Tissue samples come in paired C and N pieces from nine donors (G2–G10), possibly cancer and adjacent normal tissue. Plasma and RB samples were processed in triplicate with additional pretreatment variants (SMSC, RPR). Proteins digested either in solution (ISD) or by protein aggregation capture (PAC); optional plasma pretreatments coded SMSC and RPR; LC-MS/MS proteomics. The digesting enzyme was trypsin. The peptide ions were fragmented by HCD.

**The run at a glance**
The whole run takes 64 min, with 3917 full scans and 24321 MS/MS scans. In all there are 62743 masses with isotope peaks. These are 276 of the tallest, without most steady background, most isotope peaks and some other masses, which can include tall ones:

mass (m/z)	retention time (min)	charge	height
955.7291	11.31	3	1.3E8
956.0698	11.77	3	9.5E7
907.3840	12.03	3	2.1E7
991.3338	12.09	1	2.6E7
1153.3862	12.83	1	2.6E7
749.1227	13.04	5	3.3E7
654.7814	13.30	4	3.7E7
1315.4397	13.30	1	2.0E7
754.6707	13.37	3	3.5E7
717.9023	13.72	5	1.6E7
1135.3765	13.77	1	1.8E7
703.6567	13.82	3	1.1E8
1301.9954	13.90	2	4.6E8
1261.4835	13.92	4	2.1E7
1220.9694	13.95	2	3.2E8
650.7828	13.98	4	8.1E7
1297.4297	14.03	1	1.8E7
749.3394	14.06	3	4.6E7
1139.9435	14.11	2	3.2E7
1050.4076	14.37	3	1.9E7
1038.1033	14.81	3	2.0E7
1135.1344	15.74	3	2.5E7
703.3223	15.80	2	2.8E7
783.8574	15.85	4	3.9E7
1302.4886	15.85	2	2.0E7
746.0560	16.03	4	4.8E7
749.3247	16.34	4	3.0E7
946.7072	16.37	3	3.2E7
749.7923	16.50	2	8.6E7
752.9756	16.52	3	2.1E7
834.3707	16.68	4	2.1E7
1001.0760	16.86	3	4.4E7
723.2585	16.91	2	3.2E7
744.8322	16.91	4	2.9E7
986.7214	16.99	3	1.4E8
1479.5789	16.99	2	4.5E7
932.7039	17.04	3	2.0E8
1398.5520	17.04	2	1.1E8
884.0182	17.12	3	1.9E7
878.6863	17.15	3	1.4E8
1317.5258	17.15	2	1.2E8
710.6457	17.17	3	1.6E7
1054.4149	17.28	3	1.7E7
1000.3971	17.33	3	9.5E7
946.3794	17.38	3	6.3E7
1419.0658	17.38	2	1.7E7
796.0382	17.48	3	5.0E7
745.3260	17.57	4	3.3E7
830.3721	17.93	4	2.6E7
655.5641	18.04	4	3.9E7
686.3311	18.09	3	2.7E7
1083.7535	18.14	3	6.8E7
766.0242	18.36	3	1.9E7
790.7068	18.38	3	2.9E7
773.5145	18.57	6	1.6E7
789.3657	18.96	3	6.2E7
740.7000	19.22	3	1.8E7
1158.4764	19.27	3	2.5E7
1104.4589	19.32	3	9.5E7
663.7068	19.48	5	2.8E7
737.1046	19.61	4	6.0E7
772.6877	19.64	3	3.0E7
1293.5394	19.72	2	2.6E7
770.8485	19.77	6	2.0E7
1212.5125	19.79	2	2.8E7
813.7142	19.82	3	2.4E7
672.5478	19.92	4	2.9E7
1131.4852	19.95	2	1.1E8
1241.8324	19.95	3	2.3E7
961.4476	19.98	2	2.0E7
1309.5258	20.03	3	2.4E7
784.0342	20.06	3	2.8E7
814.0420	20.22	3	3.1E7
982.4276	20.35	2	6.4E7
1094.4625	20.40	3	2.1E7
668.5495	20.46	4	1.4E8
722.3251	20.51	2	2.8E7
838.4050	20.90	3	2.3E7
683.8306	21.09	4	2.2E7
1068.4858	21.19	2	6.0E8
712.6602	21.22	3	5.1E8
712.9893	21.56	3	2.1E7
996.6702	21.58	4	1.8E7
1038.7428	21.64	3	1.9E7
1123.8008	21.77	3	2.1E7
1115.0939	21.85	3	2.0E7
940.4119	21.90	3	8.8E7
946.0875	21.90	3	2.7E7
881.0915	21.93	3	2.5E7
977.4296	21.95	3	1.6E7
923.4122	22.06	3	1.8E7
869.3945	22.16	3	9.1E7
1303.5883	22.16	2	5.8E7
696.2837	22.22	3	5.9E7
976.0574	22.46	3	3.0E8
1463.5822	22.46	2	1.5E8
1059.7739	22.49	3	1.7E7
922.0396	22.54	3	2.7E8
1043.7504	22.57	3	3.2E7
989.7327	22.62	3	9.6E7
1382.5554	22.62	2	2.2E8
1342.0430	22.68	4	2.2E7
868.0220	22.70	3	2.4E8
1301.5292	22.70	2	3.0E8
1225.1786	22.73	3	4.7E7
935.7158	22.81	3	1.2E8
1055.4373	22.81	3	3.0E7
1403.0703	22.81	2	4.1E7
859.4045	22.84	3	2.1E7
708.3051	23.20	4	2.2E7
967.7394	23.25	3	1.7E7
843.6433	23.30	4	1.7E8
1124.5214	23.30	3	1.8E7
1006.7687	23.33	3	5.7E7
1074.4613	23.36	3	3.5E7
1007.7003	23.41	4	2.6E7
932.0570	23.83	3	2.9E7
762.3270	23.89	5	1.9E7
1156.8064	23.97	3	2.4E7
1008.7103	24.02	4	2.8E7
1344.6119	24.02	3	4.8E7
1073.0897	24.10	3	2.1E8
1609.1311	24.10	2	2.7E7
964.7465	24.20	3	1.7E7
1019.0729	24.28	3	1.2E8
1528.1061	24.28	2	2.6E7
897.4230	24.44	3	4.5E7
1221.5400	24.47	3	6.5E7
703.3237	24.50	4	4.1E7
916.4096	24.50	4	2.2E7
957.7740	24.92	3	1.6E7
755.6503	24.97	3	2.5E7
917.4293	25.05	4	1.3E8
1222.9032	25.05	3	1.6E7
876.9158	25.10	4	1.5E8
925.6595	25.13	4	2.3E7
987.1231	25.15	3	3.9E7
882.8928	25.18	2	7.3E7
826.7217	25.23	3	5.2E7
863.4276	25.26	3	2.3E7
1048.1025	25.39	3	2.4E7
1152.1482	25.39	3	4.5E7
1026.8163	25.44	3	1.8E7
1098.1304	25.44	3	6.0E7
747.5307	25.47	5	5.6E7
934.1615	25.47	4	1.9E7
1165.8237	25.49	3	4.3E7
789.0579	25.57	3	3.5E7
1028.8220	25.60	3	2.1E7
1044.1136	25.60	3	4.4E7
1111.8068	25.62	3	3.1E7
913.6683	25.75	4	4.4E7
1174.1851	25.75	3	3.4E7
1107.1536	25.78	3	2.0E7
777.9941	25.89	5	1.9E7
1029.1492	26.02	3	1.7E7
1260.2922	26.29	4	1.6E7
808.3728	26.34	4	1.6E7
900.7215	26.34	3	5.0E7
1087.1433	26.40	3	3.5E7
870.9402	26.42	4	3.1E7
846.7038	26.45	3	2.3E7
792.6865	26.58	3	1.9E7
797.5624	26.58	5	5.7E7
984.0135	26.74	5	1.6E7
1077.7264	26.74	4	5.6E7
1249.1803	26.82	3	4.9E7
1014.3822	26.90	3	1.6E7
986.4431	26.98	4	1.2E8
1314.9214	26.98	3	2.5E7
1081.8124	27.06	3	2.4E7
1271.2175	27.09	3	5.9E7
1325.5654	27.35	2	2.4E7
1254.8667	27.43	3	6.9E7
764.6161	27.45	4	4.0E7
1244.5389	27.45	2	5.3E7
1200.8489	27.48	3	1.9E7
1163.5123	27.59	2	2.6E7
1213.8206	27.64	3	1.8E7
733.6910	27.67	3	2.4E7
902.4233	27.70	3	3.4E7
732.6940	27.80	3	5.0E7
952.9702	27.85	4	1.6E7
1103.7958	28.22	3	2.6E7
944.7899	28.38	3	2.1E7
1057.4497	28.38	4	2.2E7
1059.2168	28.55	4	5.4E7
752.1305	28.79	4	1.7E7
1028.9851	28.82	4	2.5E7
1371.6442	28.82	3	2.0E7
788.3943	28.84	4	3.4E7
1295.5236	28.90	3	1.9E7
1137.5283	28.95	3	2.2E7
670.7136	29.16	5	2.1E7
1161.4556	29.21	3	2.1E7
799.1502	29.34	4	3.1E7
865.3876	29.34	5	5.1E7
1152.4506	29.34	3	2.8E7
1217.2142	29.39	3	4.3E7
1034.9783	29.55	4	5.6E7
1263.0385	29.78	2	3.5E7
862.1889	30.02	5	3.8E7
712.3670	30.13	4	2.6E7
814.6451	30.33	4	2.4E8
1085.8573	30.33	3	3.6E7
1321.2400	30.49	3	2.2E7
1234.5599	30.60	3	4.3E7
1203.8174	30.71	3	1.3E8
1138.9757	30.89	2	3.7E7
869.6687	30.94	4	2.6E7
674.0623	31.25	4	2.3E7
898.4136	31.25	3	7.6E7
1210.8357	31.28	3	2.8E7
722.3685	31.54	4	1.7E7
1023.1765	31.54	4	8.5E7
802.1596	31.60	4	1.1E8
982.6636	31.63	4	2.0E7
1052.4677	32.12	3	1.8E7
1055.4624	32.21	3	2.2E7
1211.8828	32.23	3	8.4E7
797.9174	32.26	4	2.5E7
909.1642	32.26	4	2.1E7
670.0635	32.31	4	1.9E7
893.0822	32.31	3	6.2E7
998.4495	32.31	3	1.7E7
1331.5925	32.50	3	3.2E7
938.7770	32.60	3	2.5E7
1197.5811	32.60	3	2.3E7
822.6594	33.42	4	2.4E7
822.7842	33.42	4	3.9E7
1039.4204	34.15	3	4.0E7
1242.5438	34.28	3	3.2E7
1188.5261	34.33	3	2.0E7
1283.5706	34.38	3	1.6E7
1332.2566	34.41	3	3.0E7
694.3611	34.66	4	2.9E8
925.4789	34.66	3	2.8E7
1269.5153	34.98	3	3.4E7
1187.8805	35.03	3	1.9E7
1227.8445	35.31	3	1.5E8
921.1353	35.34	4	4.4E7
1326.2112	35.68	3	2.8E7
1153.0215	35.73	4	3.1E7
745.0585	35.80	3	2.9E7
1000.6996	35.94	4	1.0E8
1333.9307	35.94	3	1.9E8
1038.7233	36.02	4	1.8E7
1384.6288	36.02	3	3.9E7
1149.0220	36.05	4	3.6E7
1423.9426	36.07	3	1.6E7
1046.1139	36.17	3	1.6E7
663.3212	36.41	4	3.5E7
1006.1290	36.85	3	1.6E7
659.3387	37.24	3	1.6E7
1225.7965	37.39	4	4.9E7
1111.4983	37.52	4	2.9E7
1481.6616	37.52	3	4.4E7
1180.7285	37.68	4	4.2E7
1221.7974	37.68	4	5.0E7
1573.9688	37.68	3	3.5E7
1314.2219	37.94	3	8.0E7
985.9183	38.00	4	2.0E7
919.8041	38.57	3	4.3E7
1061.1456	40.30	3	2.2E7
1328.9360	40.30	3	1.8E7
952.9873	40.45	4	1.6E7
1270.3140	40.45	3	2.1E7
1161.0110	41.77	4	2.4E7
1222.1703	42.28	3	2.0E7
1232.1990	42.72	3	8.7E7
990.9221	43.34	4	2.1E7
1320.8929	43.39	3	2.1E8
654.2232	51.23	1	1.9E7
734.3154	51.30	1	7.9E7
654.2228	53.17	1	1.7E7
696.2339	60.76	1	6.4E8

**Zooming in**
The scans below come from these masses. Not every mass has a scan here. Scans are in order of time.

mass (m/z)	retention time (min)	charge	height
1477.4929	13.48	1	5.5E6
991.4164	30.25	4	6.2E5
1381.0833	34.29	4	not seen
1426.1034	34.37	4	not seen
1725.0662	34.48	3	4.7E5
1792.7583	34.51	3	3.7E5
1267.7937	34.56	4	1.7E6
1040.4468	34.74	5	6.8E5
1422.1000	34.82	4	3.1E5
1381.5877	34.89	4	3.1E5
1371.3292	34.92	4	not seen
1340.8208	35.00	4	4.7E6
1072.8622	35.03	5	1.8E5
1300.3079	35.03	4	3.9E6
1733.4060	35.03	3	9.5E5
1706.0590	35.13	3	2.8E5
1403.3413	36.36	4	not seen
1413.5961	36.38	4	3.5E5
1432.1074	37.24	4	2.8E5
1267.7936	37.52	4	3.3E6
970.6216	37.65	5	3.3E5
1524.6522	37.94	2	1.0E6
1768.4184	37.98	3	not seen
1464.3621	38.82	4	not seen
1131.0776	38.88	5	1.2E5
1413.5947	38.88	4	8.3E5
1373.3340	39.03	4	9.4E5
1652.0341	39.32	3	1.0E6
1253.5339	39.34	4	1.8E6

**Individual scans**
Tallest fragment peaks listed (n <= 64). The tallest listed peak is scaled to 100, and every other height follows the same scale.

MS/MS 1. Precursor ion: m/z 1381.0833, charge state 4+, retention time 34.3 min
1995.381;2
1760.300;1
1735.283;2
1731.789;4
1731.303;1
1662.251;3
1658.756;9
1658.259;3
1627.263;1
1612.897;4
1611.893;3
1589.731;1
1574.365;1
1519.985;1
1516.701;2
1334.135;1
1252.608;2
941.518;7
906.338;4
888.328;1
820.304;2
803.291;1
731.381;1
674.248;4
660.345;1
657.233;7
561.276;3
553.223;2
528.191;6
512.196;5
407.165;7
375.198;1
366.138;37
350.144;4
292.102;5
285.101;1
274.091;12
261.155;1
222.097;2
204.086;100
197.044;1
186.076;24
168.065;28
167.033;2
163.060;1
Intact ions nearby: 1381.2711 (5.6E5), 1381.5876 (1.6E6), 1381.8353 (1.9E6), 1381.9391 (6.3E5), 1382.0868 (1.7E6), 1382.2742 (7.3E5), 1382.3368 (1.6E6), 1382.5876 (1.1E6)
Candidates, best first: none found

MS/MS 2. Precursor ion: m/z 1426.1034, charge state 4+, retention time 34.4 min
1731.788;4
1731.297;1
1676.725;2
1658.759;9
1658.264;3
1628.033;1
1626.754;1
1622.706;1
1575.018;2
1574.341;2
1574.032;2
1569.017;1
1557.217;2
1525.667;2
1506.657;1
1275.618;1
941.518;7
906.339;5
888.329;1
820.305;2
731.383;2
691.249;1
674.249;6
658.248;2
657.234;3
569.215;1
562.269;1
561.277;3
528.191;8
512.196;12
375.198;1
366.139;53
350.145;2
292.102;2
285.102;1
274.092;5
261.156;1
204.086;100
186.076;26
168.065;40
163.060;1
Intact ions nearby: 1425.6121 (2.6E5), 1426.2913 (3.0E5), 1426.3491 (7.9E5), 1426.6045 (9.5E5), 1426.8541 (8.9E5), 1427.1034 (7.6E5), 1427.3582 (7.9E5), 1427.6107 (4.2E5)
Candidates, best first: unassigned

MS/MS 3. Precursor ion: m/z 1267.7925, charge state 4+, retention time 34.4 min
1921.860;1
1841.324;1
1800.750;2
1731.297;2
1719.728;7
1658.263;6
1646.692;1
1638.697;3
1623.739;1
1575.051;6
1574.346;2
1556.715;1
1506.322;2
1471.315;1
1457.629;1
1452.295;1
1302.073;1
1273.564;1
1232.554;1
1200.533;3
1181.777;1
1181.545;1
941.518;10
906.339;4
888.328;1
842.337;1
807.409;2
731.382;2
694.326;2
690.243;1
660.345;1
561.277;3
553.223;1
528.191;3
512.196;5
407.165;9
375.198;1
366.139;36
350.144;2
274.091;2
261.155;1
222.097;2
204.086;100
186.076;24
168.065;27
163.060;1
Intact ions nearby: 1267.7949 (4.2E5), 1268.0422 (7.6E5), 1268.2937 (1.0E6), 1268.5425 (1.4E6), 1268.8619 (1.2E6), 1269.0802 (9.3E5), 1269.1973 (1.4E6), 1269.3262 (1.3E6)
Candidates, best first: no peptide assigned

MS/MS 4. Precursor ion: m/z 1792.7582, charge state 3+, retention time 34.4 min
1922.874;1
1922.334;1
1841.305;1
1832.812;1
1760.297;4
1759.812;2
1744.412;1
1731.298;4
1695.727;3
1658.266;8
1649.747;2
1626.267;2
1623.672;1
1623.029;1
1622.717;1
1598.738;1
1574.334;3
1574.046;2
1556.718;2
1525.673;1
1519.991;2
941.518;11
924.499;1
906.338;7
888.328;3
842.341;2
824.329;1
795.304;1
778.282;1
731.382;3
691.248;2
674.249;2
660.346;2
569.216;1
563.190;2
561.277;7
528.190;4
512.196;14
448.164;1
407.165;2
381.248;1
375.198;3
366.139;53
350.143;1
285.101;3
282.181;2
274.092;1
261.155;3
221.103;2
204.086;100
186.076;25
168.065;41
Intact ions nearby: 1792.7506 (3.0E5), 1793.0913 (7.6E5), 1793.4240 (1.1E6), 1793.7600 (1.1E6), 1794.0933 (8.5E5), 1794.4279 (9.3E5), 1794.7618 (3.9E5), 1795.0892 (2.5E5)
Candidates, best first: no confident match

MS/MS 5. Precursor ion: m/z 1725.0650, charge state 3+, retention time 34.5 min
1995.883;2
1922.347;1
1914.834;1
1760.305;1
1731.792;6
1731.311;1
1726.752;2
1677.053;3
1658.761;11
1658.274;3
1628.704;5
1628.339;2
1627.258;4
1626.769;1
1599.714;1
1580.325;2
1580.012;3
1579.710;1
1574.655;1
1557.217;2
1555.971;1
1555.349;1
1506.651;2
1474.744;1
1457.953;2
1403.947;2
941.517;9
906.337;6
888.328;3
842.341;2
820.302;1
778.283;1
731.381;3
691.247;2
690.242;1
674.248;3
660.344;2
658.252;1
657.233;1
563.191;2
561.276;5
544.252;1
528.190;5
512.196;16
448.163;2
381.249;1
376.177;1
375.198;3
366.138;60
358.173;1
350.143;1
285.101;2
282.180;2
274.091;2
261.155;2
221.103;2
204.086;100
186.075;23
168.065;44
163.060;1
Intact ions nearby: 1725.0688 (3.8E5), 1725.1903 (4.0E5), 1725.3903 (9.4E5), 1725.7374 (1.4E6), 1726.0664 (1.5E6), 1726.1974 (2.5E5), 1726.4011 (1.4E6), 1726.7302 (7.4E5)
Candidates, best first: unknown

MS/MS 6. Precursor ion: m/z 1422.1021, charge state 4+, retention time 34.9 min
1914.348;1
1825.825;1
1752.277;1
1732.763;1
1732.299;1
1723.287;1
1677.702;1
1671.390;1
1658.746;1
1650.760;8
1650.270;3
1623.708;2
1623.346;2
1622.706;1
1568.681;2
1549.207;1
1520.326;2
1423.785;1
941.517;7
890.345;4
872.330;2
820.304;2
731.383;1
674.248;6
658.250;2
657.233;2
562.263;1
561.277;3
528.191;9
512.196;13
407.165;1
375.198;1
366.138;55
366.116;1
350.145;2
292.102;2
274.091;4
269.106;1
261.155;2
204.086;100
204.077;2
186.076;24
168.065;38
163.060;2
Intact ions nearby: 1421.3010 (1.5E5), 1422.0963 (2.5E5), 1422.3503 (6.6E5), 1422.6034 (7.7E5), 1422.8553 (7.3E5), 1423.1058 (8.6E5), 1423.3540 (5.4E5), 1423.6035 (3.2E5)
Candidates, best first:
1. MHYDQSQPPYYN(+2586.92)VTAM(+15.99)NVPIAVWNGGK picked at isotope +2 | 90%
Fragment annotation:
1914.348;1 "?"
1825.825;1 "?"
1752.277;1 "?"
1732.763;1 "?"
1732.299;1 "?"
1723.287;1 "Y1+Fuc^2"
1677.702;1 "?"
1671.390;1 "?"
1658.746;1 "?"
1650.760;8 "Y1^2+i"
1650.270;3 "Y1^2"
1623.708;2 "?"
1623.346;2 "?"
1622.706;1 "?"
1568.681;2 "?"
1549.207;1 "?"
1520.326;2 "?"
1423.785;1 "?"
941.517;7 "y9"
890.345;4 "b7"
872.330;2 "b7-H2O"
820.304;2 "?"
731.383;1 "y7"
674.248;6 "?"
658.250;2 "?"
657.233;2 "HexHexNAcNeuAc oxonium"
562.263;1 "?"
561.277;3 "y5"
528.191;9 "Hex2HexNAc oxonium"
512.196;13 "HexHexNAcFuc oxonium"
407.165;1 "?"
375.198;1 "y4"
366.138;55 "HexHexNAc oxonium"
366.116;1 "?"
350.145;2 "?"
292.102;2 "NeuAc oxonium"
274.091;4 "NeuAc-H2O oxonium"
269.106;1 "b2"
261.155;2 "y3"
204.086;100 "HexNAc oxonium"
204.077;2 "?"
186.076;24 "HexNAc-H2O oxonium"
168.065;38 "HexNAc-2H2O oxonium"
163.060;2 "?"

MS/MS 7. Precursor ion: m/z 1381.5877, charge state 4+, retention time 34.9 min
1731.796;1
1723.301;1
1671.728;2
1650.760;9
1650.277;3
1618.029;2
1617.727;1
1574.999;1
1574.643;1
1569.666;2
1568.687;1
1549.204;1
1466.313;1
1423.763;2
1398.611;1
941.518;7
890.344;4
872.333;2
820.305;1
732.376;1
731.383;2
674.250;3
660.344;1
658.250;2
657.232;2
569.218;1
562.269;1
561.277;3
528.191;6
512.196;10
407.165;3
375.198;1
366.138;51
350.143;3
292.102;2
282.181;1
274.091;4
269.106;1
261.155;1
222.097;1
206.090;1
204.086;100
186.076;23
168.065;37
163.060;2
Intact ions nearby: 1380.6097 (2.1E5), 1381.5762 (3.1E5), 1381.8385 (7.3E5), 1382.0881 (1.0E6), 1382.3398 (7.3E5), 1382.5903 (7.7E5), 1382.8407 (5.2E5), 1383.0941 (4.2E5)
Candidates, best first: no reliable match

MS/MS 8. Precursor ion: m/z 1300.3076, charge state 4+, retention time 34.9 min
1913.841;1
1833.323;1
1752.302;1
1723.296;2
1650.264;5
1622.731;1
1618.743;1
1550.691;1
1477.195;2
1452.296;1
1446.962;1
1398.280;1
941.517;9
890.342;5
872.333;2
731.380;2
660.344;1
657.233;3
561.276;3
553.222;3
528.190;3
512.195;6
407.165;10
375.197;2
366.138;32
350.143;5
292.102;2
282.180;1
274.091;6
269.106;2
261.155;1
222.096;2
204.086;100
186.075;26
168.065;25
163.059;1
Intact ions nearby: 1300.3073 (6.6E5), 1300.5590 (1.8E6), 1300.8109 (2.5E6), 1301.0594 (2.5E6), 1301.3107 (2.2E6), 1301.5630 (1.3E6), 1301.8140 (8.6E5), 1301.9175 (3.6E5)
Candidates, best first:
1. MHYDQSQPPYYN(+2100.76)VTAM(+15.99)NVPIAVWNGGK picked at isotope +1 | 90%
Fragment annotation:
1913.841;1 "Y4^2"
1833.323;1 "?"
1752.302;1 "?"
1723.296;2 "Y1+Fuc^2"
1650.264;5 "Y1^2"
1622.731;1 "?"
1618.743;1 "?"
1550.691;1 "?"
1477.195;2 "?"
1452.296;1 "?"
1446.962;1 "?"
1398.280;1 "?"
941.517;9 "y9"
890.342;5 "b7"
872.333;2 "b7-H2O"
731.380;2 "y7"
660.344;1 "y6"
657.233;3 "HexHexNAcNeuAc oxonium"
561.276;3 "y5"
553.222;3 "?"
528.190;3 "Hex2HexNAc oxonium"
512.195;6 "HexHexNAcFuc oxonium"
407.165;10 "?"
375.197;2 "y4"
366.138;32 "HexHexNAc oxonium"
350.143;5 "?"
292.102;2 "NeuAc oxonium"
282.180;1 "internal PIA"
274.091;6 "NeuAc-H2O oxonium"
269.106;2 "b2"
261.155;1 "y3"
222.096;2 "?"
204.086;100 "HexNAc oxonium"
186.075;26 "HexNAc-H2O oxonium"
168.065;25 "HexNAc-2H2O oxonium"
163.059;1 "?"

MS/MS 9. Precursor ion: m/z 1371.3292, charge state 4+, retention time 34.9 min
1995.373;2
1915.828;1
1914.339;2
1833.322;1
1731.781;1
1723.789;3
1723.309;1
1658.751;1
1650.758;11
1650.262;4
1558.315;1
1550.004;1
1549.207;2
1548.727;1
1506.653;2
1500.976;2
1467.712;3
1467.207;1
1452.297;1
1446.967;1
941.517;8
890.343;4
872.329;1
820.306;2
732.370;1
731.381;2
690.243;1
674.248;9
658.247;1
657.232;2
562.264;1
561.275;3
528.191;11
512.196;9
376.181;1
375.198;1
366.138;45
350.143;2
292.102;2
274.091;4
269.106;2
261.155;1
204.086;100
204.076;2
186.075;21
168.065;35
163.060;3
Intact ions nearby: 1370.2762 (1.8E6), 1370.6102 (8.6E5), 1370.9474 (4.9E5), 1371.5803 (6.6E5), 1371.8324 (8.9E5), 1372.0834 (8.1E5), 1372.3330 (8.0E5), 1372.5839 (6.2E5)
Candidates, best first:
1. MHYDQSQPPYYN(+2383.84)VTAM(+15.99)NVPIAVWNGGK picked at isotope +2 | 90%
Fragment annotation:
1995.373;2 "?"
1915.828;1 "?"
1914.339;2 "?"
1833.322;1 "?"
1731.781;1 "?"
1723.789;3 "?"
1723.309;1 "?"
1658.751;1 "?"
1650.758;11 "Y1^2+i"
1650.262;4 "Y1^2"
1558.315;1 "?"
1550.004;1 "?"
1549.207;2 "?"
1548.727;1 "Y0^2"
1506.653;2 "?"
1500.976;2 "?"
1467.712;3 "?"
1467.207;1 "?"
1452.297;1 "?"
1446.967;1 "?"
941.517;8 "y9"
890.343;4 "b7"
872.329;1 "b7-H2O"
820.306;2 "?"
732.370;1 "?"
731.381;2 "y7"
690.243;1 "?"
674.248;9 "?"
658.247;1 "?"
657.232;2 "HexHexNAcNeuAc oxonium"
562.264;1 "?"
561.275;3 "y5"
528.191;11 "Hex2HexNAc oxonium"
512.196;9 "HexHexNAcFuc oxonium"
376.181;1 "?"
375.198;1 "y4"
366.138;45 "HexHexNAc oxonium"
350.143;2 "?"
292.102;2 "NeuAc oxonium"
274.091;4 "NeuAc-H2O oxonium"
269.106;2 "b2"
261.155;1 "y3"
204.086;100 "HexNAc oxonium"
204.076;2 "?"
186.075;21 "HexNAc-H2O oxonium"
168.065;35 "HexNAc-2H2O oxonium"
163.060;3 "?"

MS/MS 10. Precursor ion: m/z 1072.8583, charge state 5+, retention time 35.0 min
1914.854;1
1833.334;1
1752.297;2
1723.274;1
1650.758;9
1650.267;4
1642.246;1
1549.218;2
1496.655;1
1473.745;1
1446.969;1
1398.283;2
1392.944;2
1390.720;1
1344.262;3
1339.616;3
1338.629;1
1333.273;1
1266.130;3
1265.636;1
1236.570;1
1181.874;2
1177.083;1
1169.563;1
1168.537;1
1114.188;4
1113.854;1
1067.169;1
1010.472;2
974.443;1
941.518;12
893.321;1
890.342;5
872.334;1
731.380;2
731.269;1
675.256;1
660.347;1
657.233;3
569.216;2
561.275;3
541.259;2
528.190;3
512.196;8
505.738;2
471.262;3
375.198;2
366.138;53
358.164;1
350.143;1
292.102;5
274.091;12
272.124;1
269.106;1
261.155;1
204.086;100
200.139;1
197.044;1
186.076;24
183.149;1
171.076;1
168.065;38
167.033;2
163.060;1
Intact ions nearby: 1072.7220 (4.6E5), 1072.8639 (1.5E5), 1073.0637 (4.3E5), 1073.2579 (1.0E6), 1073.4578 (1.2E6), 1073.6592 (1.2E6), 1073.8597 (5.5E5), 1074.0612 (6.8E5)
Candidates, best first:
1. MHYDQSQPPYYN(+2262.81)VTAM(+15.99)NVPIAVWNGGK picked at isotope +1 | 90%
Fragment annotation:
1914.854;1 "?"
1833.334;1 "?"
1752.297;2 "?"
1723.274;1 "Y1+Fuc^2"
1650.758;9 "Y1^2+i"
1650.267;4 "Y1^2"
1642.246;1 "?"
1549.218;2 "?"
1496.655;1 "?"
1473.745;1 "y14"
1446.969;1 "?"
1398.283;2 "?"
1392.944;2 "?"
1390.720;1 "?"
1344.262;3 "?"
1339.616;3 "?"
1338.629;1 "?"
1333.273;1 "?"
1266.130;3 "?"
1265.636;1 "?"
1236.570;1 "?"
1181.874;2 "?"
1177.083;1 "?"
1169.563;1 "?"
1168.537;1 "?"
1114.188;4 "?"
1113.854;1 "?"
1067.169;1 "?"
1010.472;2 "?"
974.443;1 "?"
941.518;12 "y9"
893.321;1 "?"
890.342;5 "b7"
872.334;1 "b7-H2O"
731.380;2 "y7"
731.269;1 "?"
675.256;1 "b5"
660.347;1 "y6"
657.233;3 "HexHexNAcNeuAc oxonium"
569.216;2 "?"
561.275;3 "y5"
541.259;2 "?"
528.190;3 "Hex2HexNAc oxonium"
512.196;8 "HexHexNAcFuc oxonium"
505.738;2 "?"
471.262;3 "y9^2"
375.198;2 "y4"
366.138;53 "HexHexNAc oxonium"
358.164;1 "?"
350.143;1 "?"
292.102;5 "NeuAc oxonium"
274.091;12 "NeuAc-H2O oxonium"
272.124;1 "?"
269.106;1 "b2"
261.155;1 "y3"
204.086;100 "HexNAc oxonium"
200.139;1 "?"
197.044;1 "?"
186.076;24 "HexNAc-H2O oxonium"
183.149;1 "?"
171.076;1 "?"
168.065;38 "HexNAc-2H2O oxonium"
167.033;2 "?"
163.060;1 "?"

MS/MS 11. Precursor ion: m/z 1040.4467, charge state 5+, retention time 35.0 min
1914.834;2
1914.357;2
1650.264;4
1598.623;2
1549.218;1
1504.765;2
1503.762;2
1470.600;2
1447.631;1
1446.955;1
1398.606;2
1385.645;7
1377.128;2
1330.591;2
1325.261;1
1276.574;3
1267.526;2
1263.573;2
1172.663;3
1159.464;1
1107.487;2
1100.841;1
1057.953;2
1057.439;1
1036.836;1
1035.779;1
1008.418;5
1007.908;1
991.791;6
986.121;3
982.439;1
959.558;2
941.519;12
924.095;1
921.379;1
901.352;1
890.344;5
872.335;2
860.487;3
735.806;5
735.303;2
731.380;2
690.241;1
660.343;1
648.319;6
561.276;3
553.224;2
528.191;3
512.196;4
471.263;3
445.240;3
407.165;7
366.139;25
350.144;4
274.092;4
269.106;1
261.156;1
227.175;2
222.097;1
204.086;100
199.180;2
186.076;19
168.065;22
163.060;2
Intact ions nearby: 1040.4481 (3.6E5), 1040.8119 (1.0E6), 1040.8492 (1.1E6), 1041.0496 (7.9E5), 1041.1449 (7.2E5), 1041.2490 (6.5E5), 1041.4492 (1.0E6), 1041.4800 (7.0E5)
Candidates, best first: no confident match

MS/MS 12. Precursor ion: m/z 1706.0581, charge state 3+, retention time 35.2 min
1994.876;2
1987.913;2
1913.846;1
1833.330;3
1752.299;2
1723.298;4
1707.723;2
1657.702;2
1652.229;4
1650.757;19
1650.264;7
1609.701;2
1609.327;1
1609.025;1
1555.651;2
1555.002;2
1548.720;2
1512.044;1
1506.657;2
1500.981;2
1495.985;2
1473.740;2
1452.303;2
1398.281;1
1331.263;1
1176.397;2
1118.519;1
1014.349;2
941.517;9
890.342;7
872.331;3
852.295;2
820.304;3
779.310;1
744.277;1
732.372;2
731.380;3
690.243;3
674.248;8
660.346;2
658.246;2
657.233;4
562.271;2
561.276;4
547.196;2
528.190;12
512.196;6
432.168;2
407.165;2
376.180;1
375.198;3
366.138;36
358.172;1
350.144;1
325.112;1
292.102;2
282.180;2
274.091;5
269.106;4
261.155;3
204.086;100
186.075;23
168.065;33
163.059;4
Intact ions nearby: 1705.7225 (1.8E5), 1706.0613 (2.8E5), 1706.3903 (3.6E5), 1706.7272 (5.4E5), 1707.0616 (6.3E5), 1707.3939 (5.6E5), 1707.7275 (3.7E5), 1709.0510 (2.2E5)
Candidates, best first:
1. MHYDQSQPPYYN(+2018.71)VTAM(+15.99)NVPIAVWNGGK picked at isotope +1 | 90%
Fragment annotation:
1994.876;2 "Y5^2"
1987.913;2 "?"
1913.846;1 "Y4^2"
1833.330;3 "?"
1752.299;2 "?"
1723.298;4 "Y1+Fuc^2"
1707.723;2 "?"
1657.702;2 "?"
1652.229;4 "?"
1650.757;19 "Y1^2+i"
1650.264;7 "Y1^2"
1609.701;2 "?"
1609.327;1 "?"
1609.025;1 "?"
1555.651;2 "?"
1555.002;2 "?"
1548.720;2 "Y0^2"
1512.044;1 "?"
1506.657;2 "?"
1500.981;2 "?"
1495.985;2 "?"
1473.740;2 "y14"
1452.303;2 "?"
1398.281;1 "?"
1331.263;1 "?"
1176.397;2 "?"
1118.519;1 "?"
1014.349;2 "?"
941.517;9 "y9"
890.342;7 "b7"
872.331;3 "b7-H2O"
852.295;2 "?"
820.304;3 "?"
779.310;1 "?"
744.277;1 "b6-H2O"
732.372;2 "?"
731.380;3 "y7"
690.243;3 "?"
674.248;8 "?"
660.346;2 "y6"
658.246;2 "?"
657.233;4 "HexHexNAcNeuAc oxonium"
562.271;2 "?"
561.276;4 "y5"
547.196;2 "b4"
528.190;12 "Hex2HexNAc oxonium"
512.196;6 "HexHexNAcFuc oxonium"
432.168;2 "b3"
407.165;2 "?"
376.180;1 "?"
375.198;3 "y4"
366.138;36 "HexHexNAc oxonium"
358.172;1 "y4-NH3"
350.144;1 "?"
325.112;1 "?"
292.102;2 "NeuAc oxonium"
282.180;2 "internal PIA"
274.091;5 "NeuAc-H2O oxonium"
269.106;4 "b2"
261.155;3 "y3"
204.086;100 "HexNAc oxonium"
186.075;23 "HexNAc-H2O oxonium"
168.065;33 "HexNAc-2H2O oxonium"
163.059;4 "?"

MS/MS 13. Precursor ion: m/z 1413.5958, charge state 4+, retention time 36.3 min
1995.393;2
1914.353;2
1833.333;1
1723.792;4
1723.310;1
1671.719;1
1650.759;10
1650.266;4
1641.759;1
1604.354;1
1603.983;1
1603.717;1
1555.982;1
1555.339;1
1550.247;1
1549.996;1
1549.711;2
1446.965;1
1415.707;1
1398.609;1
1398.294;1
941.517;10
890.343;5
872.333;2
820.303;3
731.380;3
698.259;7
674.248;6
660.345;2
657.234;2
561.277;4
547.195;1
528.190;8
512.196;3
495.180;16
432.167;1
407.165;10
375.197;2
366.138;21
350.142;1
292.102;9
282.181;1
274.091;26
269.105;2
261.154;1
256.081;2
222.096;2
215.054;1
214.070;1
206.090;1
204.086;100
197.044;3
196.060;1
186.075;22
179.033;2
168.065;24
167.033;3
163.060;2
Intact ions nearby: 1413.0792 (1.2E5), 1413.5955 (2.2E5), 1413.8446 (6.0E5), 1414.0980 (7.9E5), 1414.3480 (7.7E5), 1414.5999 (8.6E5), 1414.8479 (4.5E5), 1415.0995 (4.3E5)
Candidates, best first: no peptide assigned

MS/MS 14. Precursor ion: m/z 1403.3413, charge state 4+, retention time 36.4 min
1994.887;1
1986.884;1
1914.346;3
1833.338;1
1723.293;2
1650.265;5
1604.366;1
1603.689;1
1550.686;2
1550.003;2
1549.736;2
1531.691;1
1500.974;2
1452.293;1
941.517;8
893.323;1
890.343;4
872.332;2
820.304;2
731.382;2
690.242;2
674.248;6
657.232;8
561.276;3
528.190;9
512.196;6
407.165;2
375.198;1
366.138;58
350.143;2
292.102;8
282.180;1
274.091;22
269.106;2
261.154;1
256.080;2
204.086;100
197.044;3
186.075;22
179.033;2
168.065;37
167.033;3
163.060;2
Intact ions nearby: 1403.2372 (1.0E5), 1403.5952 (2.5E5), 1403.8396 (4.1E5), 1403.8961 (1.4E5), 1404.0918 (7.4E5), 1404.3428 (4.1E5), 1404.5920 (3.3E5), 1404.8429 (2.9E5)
Candidates, best first:
1. MHYDQSQPPYYN(+2512.88)VTAM(+15.99)NVPIAVWNGGK picked at isotope +1 | 90%
Fragment annotation:
1994.887;1 "Y5^2"
1986.884;1 "?"
1914.346;3 "?"
1833.338;1 "?"
1723.293;2 "Y1+Fuc^2"
1650.265;5 "Y1^2"
1604.366;1 "?"
1603.689;1 "?"
1550.686;2 "?"
1550.003;2 "?"
1549.736;2 "?"
1531.691;1 "?"
1500.974;2 "?"
1452.293;1 "?"
941.517;8 "y9"
893.323;1 "?"
890.343;4 "b7"
872.332;2 "b7-H2O"
820.304;2 "?"
731.382;2 "y7"
690.242;2 "?"
674.248;6 "?"
657.232;8 "HexHexNAcNeuAc oxonium"
561.276;3 "y5"
528.190;9 "Hex2HexNAc oxonium"
512.196;6 "HexHexNAcFuc oxonium"
407.165;2 "?"
375.198;1 "y4"
366.138;58 "HexHexNAc oxonium"
350.143;2 "?"
292.102;8 "NeuAc oxonium"
282.180;1 "internal PIA"
274.091;22 "NeuAc-H2O oxonium"
269.106;2 "b2"
261.154;1 "y3"
256.080;2 "?"
204.086;100 "HexNAc oxonium"
197.044;3 "?"
186.075;22 "HexNAc-H2O oxonium"
179.033;2 "?"
168.065;37 "HexNAc-2H2O oxonium"
167.033;3 "?"
163.060;2 "?"

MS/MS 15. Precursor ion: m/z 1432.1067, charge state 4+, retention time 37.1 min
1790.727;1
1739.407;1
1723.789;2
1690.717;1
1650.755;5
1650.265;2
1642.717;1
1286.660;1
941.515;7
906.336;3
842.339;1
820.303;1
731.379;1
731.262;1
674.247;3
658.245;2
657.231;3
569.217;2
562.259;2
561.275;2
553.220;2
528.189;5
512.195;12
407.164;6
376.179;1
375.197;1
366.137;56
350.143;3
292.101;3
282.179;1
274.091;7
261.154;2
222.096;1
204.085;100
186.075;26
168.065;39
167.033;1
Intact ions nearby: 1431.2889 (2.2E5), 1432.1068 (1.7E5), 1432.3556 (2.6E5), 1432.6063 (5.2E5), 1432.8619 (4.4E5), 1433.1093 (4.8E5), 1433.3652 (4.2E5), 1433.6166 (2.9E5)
Candidates, best first: no confident match

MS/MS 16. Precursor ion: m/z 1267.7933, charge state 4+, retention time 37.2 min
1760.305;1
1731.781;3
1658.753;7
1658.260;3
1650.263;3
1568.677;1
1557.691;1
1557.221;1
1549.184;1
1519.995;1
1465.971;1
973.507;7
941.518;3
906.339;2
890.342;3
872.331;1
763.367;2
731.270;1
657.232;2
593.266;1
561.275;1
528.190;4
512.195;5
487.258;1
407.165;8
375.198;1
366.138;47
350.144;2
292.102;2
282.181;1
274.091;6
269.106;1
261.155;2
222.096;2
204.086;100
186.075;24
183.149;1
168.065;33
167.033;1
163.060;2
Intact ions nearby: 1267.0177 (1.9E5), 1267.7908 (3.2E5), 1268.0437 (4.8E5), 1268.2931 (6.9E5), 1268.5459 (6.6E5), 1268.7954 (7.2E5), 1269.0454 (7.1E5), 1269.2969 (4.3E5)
Candidates, best first: none found

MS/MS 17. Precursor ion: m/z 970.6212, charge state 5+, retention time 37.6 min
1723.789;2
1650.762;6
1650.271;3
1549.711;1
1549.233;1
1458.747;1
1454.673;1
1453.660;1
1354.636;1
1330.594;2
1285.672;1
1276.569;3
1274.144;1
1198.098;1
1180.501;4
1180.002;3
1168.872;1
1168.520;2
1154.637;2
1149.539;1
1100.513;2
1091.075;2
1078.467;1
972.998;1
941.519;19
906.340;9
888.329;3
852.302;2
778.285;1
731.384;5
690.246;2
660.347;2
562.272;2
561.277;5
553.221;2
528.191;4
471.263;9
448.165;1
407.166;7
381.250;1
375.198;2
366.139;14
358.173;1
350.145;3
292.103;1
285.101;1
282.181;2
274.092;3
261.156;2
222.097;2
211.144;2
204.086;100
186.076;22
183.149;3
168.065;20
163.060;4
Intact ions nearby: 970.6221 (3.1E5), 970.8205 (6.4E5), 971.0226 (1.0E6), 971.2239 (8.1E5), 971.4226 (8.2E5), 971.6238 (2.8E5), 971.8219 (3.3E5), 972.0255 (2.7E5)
Candidates, best first: no confident match

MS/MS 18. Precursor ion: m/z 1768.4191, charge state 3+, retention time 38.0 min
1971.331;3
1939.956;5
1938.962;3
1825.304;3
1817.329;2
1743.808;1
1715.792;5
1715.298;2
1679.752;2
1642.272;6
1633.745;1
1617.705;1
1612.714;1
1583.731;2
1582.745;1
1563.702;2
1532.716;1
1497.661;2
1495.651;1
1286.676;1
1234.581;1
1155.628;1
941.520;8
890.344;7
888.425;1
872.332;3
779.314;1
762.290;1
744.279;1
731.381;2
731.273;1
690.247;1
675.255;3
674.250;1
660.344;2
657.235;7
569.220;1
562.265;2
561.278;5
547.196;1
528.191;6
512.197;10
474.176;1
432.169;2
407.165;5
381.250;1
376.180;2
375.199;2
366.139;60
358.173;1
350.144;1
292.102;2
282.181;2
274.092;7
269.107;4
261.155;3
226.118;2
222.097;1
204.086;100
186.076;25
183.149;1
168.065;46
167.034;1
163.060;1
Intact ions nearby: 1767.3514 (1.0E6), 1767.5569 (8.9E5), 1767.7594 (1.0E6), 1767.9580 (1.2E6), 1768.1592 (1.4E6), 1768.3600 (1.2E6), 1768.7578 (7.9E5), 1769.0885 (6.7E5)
Candidates, best first:
1. MHYDQSQPPYYN(+2221.79)VTAMNVPIAVWNGGK picked at isotope +1 | 90%
Fragment annotation:
1971.331;3 "?"
1939.956;5 "?"
1938.962;3 "?"
1825.304;3 "?"
1817.329;2 "?"
1743.808;1 "Y2^2"
1715.792;5 "Y1+Fuc^2+i"
1715.298;2 "Y1+Fuc^2"
1679.752;2 "?"
1642.272;6 "Y1^2"
1633.745;1 "?"
1617.705;1 "?"
1612.714;1 "?"
1583.731;2 "?"
1582.745;1 "?"
1563.702;2 "?"
1532.716;1 "?"
1497.661;2 "?"
1495.651;1 "?"
1286.676;1 "?"
1234.581;1 "?"
1155.628;1 "?"
941.520;8 "y9"
890.344;7 "b7"
888.425;1 "?"
872.332;3 "b7-H2O"
779.314;1 "?"
762.290;1 "b6"
744.279;1 "b6-H2O"
731.381;2 "y7"
731.273;1 "?"
690.247;1 "?"
675.255;3 "b5"
674.250;1 "?"
660.344;2 "y6"
657.235;7 "HexHexNAcNeuAc oxonium"
569.220;1 "?"
562.265;2 "?"
561.278;5 "y5"
547.196;1 "b4"
528.191;6 "Hex2HexNAc oxonium"
512.197;10 "HexHexNAcFuc oxonium"
474.176;1 "?"
432.169;2 "b3"
407.165;5 "?"
381.250;1 "internal VPIA"
376.180;2 "?"
375.199;2 "y4"
366.139;60 "HexHexNAc oxonium"
358.173;1 "y4-NH3"
350.144;1 "?"
292.102;2 "NeuAc oxonium"
282.181;2 "internal PIA"
274.092;7 "NeuAc-H2O oxonium"
269.107;4 "b2"
261.155;3 "y3"
226.118;2 "internal QP"
222.097;1 "?"
204.086;100 "HexNAc oxonium"
186.076;25 "HexNAc-H2O oxonium"
183.149;1 "?"
168.065;46 "HexNAc-2H2O oxonium"
167.034;1 "?"
163.060;1 "?"

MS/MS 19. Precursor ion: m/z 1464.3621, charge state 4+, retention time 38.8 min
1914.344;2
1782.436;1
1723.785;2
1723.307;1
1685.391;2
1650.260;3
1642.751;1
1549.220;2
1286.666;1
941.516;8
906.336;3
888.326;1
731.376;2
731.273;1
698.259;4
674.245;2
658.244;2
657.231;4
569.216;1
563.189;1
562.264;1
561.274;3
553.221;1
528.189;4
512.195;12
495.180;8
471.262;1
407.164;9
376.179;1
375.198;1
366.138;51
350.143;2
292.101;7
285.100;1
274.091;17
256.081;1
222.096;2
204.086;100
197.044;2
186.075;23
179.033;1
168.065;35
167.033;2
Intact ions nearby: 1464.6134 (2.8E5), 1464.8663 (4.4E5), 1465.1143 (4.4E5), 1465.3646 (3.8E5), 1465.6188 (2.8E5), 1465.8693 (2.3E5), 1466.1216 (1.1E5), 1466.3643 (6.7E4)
Candidates, best first: unknown

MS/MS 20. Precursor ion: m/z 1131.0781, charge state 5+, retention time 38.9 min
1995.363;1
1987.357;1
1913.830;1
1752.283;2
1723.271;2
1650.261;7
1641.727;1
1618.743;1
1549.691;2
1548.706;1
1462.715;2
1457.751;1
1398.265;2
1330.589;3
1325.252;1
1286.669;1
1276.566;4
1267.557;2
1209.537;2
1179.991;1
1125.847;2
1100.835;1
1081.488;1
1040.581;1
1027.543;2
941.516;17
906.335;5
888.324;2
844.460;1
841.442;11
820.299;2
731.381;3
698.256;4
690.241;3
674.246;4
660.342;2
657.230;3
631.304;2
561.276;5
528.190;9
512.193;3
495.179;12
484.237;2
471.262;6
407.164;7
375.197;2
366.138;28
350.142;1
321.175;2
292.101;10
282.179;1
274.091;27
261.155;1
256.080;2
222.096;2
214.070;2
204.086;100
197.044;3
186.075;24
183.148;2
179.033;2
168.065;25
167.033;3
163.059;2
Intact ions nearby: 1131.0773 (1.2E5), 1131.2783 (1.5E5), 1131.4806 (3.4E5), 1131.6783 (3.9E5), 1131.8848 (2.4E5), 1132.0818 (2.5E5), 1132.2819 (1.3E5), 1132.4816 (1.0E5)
Candidates, best first:
1. M(+15.99)HYDQSQPPYYN(+2553.91)VTAMNVPIAVWNGGK picked at isotope +1 | 90%
Fragment annotation:
1995.363;1 "?"
1987.357;1 "?"
1913.830;1 "Y4^2"
1752.283;2 "?"
1723.271;2 "Y1+Fuc^2"
1650.261;7 "Y1^2"
1641.727;1 "?"
1618.743;1 "?"
1549.691;2 "?"
1548.706;1 "Y0^2"
1462.715;2 "?"
1457.751;1 "y14"
1398.265;2 "?"
1330.589;3 "?"
1325.252;1 "?"
1286.669;1 "?"
1276.566;4 "?"
1267.557;2 "?"
1209.537;2 "?"
1179.991;1 "?"
1125.847;2 "?"
1100.835;1 "?"
1081.488;1 "?"
1040.581;1 "y10"
1027.543;2 "?"
941.516;17 "y9"
906.335;5 "b7"
888.324;2 "b7-H2O"
844.460;1 "y8"
841.442;11 "?"
820.299;2 "?"
731.381;3 "y7"
698.256;4 "?"
690.241;3 "?"
674.246;4 "?"
660.342;2 "y6"
657.230;3 "HexHexNAcNeuAc oxonium"
631.304;2 "?"
561.276;5 "y5"
528.190;9 "Hex2HexNAc oxonium"
512.193;3 "HexHexNAcFuc oxonium"
495.179;12 "?"
484.237;2 "?"
471.262;6 "y9^2"
407.164;7 "?"
375.197;2 "y4"
366.138;28 "HexHexNAc oxonium"
350.142;1 "?"
321.175;2 "?"
292.101;10 "NeuAc oxonium"
282.179;1 "internal PIA"
274.091;27 "NeuAc-H2O oxonium"
261.155;1 "y3"
256.080;2 "?"
222.096;2 "?"
214.070;2 "?"
204.086;100 "HexNAc oxonium"
197.044;3 "?"
186.075;24 "HexNAc-H2O oxonium"
183.148;2 "?"
179.033;2 "?"
168.065;25 "HexNAc-2H2O oxonium"
167.033;3 "?"
163.059;2 "?"

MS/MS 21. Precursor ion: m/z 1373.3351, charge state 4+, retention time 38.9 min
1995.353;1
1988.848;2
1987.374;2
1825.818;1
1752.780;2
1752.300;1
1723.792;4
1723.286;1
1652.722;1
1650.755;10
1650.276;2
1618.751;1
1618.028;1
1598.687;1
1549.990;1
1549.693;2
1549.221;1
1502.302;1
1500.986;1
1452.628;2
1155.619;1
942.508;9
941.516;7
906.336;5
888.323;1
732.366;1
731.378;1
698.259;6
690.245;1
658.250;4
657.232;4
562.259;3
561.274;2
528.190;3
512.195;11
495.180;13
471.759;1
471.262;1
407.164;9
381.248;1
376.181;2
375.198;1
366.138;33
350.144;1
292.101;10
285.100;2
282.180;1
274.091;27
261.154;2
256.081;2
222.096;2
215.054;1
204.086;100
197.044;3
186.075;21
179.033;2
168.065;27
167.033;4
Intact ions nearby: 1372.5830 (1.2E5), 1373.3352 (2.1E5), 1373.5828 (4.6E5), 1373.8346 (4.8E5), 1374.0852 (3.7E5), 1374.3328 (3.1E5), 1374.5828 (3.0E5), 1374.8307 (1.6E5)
Candidates, best first: no peptide assigned

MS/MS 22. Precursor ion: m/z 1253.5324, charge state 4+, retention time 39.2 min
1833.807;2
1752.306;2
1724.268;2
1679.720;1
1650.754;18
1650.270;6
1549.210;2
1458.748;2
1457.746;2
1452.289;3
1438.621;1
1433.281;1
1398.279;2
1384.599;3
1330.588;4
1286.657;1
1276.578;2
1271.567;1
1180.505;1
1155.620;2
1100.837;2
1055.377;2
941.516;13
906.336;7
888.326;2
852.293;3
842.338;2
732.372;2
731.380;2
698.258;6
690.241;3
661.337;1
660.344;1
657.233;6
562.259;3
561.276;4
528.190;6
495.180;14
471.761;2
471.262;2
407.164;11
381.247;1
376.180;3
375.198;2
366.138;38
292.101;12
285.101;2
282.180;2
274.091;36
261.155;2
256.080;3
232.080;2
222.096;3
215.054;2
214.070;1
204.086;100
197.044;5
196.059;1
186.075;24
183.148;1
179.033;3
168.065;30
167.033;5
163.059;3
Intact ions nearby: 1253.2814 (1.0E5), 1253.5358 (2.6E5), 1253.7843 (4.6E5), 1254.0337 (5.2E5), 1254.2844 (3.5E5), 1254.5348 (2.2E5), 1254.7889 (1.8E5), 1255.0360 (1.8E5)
Candidates, best first: no reliable match

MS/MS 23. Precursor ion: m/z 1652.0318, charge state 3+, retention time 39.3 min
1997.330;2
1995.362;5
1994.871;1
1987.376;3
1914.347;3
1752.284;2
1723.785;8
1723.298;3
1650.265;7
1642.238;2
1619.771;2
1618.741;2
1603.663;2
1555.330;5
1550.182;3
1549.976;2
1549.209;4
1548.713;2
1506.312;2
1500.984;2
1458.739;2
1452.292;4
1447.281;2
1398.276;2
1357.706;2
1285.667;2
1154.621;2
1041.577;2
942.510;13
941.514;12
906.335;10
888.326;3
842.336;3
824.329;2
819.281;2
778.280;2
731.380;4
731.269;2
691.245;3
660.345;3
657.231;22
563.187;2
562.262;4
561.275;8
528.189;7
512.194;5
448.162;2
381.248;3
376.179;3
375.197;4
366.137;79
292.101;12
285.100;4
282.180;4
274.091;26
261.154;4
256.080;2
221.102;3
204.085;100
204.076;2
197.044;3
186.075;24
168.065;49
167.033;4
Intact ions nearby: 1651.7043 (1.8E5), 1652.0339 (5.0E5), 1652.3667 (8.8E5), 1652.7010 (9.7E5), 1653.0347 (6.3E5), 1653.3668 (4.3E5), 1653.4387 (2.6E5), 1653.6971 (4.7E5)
Candidates, best first:
1. M(+15.99)HYDQSQPPYYN(+1856.66)VTAMNVPIAVWNGGK picked at isotope +1 | 90%
Fragment annotation:
1997.330;2 "?"
1995.362;5 "Y5^2+i"
1994.871;1 "Y5^2"
1987.376;3 "?"
1914.347;3 "?"
1752.284;2 "?"
1723.785;8 "?"
1723.298;3 "?"
1650.265;7 "Y1^2"
1642.238;2 "?"
1619.771;2 "?"
1618.741;2 "?"
1603.663;2 "?"
1555.330;5 "?"
1550.182;3 "?"
1549.976;2 "?"
1549.209;4 "Y0^2+i"
1548.713;2 "Y0^2"
1506.312;2 "?"
1500.984;2 "?"
1458.739;2 "?"
1452.292;4 "?"
1447.281;2 "?"
1398.276;2 "?"
1357.706;2 "?"
1285.667;2 "y12"
1154.621;2 "y11"
1041.577;2 "?"
942.510;13 "y9+i"
941.514;12 "y9"
906.335;10 "b7"
888.326;3 "b7-H2O"
842.336;3 "b7-CH4SO"
824.329;2 "?"
819.281;2 "?"
778.280;2 "b6"
731.380;4 "y7"
731.269;2 "?"
691.245;3 "b5"
660.345;3 "y6"
657.231;22 "HexHexNAcNeuAc oxonium"
563.187;2 "b4"
562.262;4 "?"
561.275;8 "y5"
528.189;7 "Hex2HexNAc oxonium"
512.194;5 "HexHexNAcFuc oxonium"
448.162;2 "b3"
381.248;3 "internal VPIA"
376.179;3 "?"
375.197;4 "y4"
366.137;79 "HexHexNAc oxonium"
292.101;12 "NeuAc oxonium"
285.100;4 "b2"
282.180;4 "internal PIA"
274.091;26 "NeuAc-H2O oxonium"
261.154;4 "y3"
256.080;2 "?"
221.102;3 "b2-CH4SO"
204.085;100 "HexNAc oxonium"
204.076;2 "?"
197.044;3 "?"
186.075;24 "HexNAc-H2O oxonium"
168.065;49 "HexNAc-2H2O oxonium"
167.033;4 "?"

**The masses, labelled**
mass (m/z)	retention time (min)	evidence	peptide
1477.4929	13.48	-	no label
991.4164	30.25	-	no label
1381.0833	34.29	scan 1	no label
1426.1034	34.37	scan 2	no label
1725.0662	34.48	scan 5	no label
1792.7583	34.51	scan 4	no label
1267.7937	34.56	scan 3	no label
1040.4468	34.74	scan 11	no label
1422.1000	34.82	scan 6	MHYDQSQPPYYN(+2586.92)VTAM(+15.99)NVPIAVWNGGK picked at isotope +2
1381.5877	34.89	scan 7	no label
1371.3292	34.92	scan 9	MHYDQSQPPYYN(+2383.84)VTAM(+15.99)NVPIAVWNGGK picked at isotope +2
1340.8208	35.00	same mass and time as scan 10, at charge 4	MHYDQSQPPYYN(+2262.81)VTAM(+15.99)NVPIAVWNGGK picked at isotope +1
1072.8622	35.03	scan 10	MHYDQSQPPYYN(+2262.81)VTAM(+15.99)NVPIAVWNGGK picked at isotope +1
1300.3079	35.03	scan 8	MHYDQSQPPYYN(+2100.76)VTAM(+15.99)NVPIAVWNGGK picked at isotope +1
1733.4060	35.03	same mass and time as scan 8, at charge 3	MHYDQSQPPYYN(+2100.76)VTAM(+15.99)NVPIAVWNGGK picked at isotope +1
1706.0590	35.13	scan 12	MHYDQSQPPYYN(+2018.71)VTAM(+15.99)NVPIAVWNGGK picked at isotope +1
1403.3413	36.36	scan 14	MHYDQSQPPYYN(+2512.88)VTAM(+15.99)NVPIAVWNGGK picked at isotope +1
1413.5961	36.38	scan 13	no label
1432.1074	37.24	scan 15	no label
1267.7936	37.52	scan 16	no label
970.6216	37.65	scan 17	no label
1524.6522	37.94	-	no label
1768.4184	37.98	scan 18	MHYDQSQPPYYN(+2221.79)VTAMNVPIAVWNGGK picked at isotope +1
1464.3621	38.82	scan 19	no label
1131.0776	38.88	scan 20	M(+15.99)HYDQSQPPYYN(+2553.91)VTAMNVPIAVWNGGK picked at isotope +1
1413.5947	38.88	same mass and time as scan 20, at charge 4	M(+15.99)HYDQSQPPYYN(+2553.91)VTAMNVPIAVWNGGK picked at isotope +1
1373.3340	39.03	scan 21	no label
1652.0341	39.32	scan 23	M(+15.99)HYDQSQPPYYN(+1856.66)VTAMNVPIAVWNGGK picked at isotope +1
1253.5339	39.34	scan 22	no label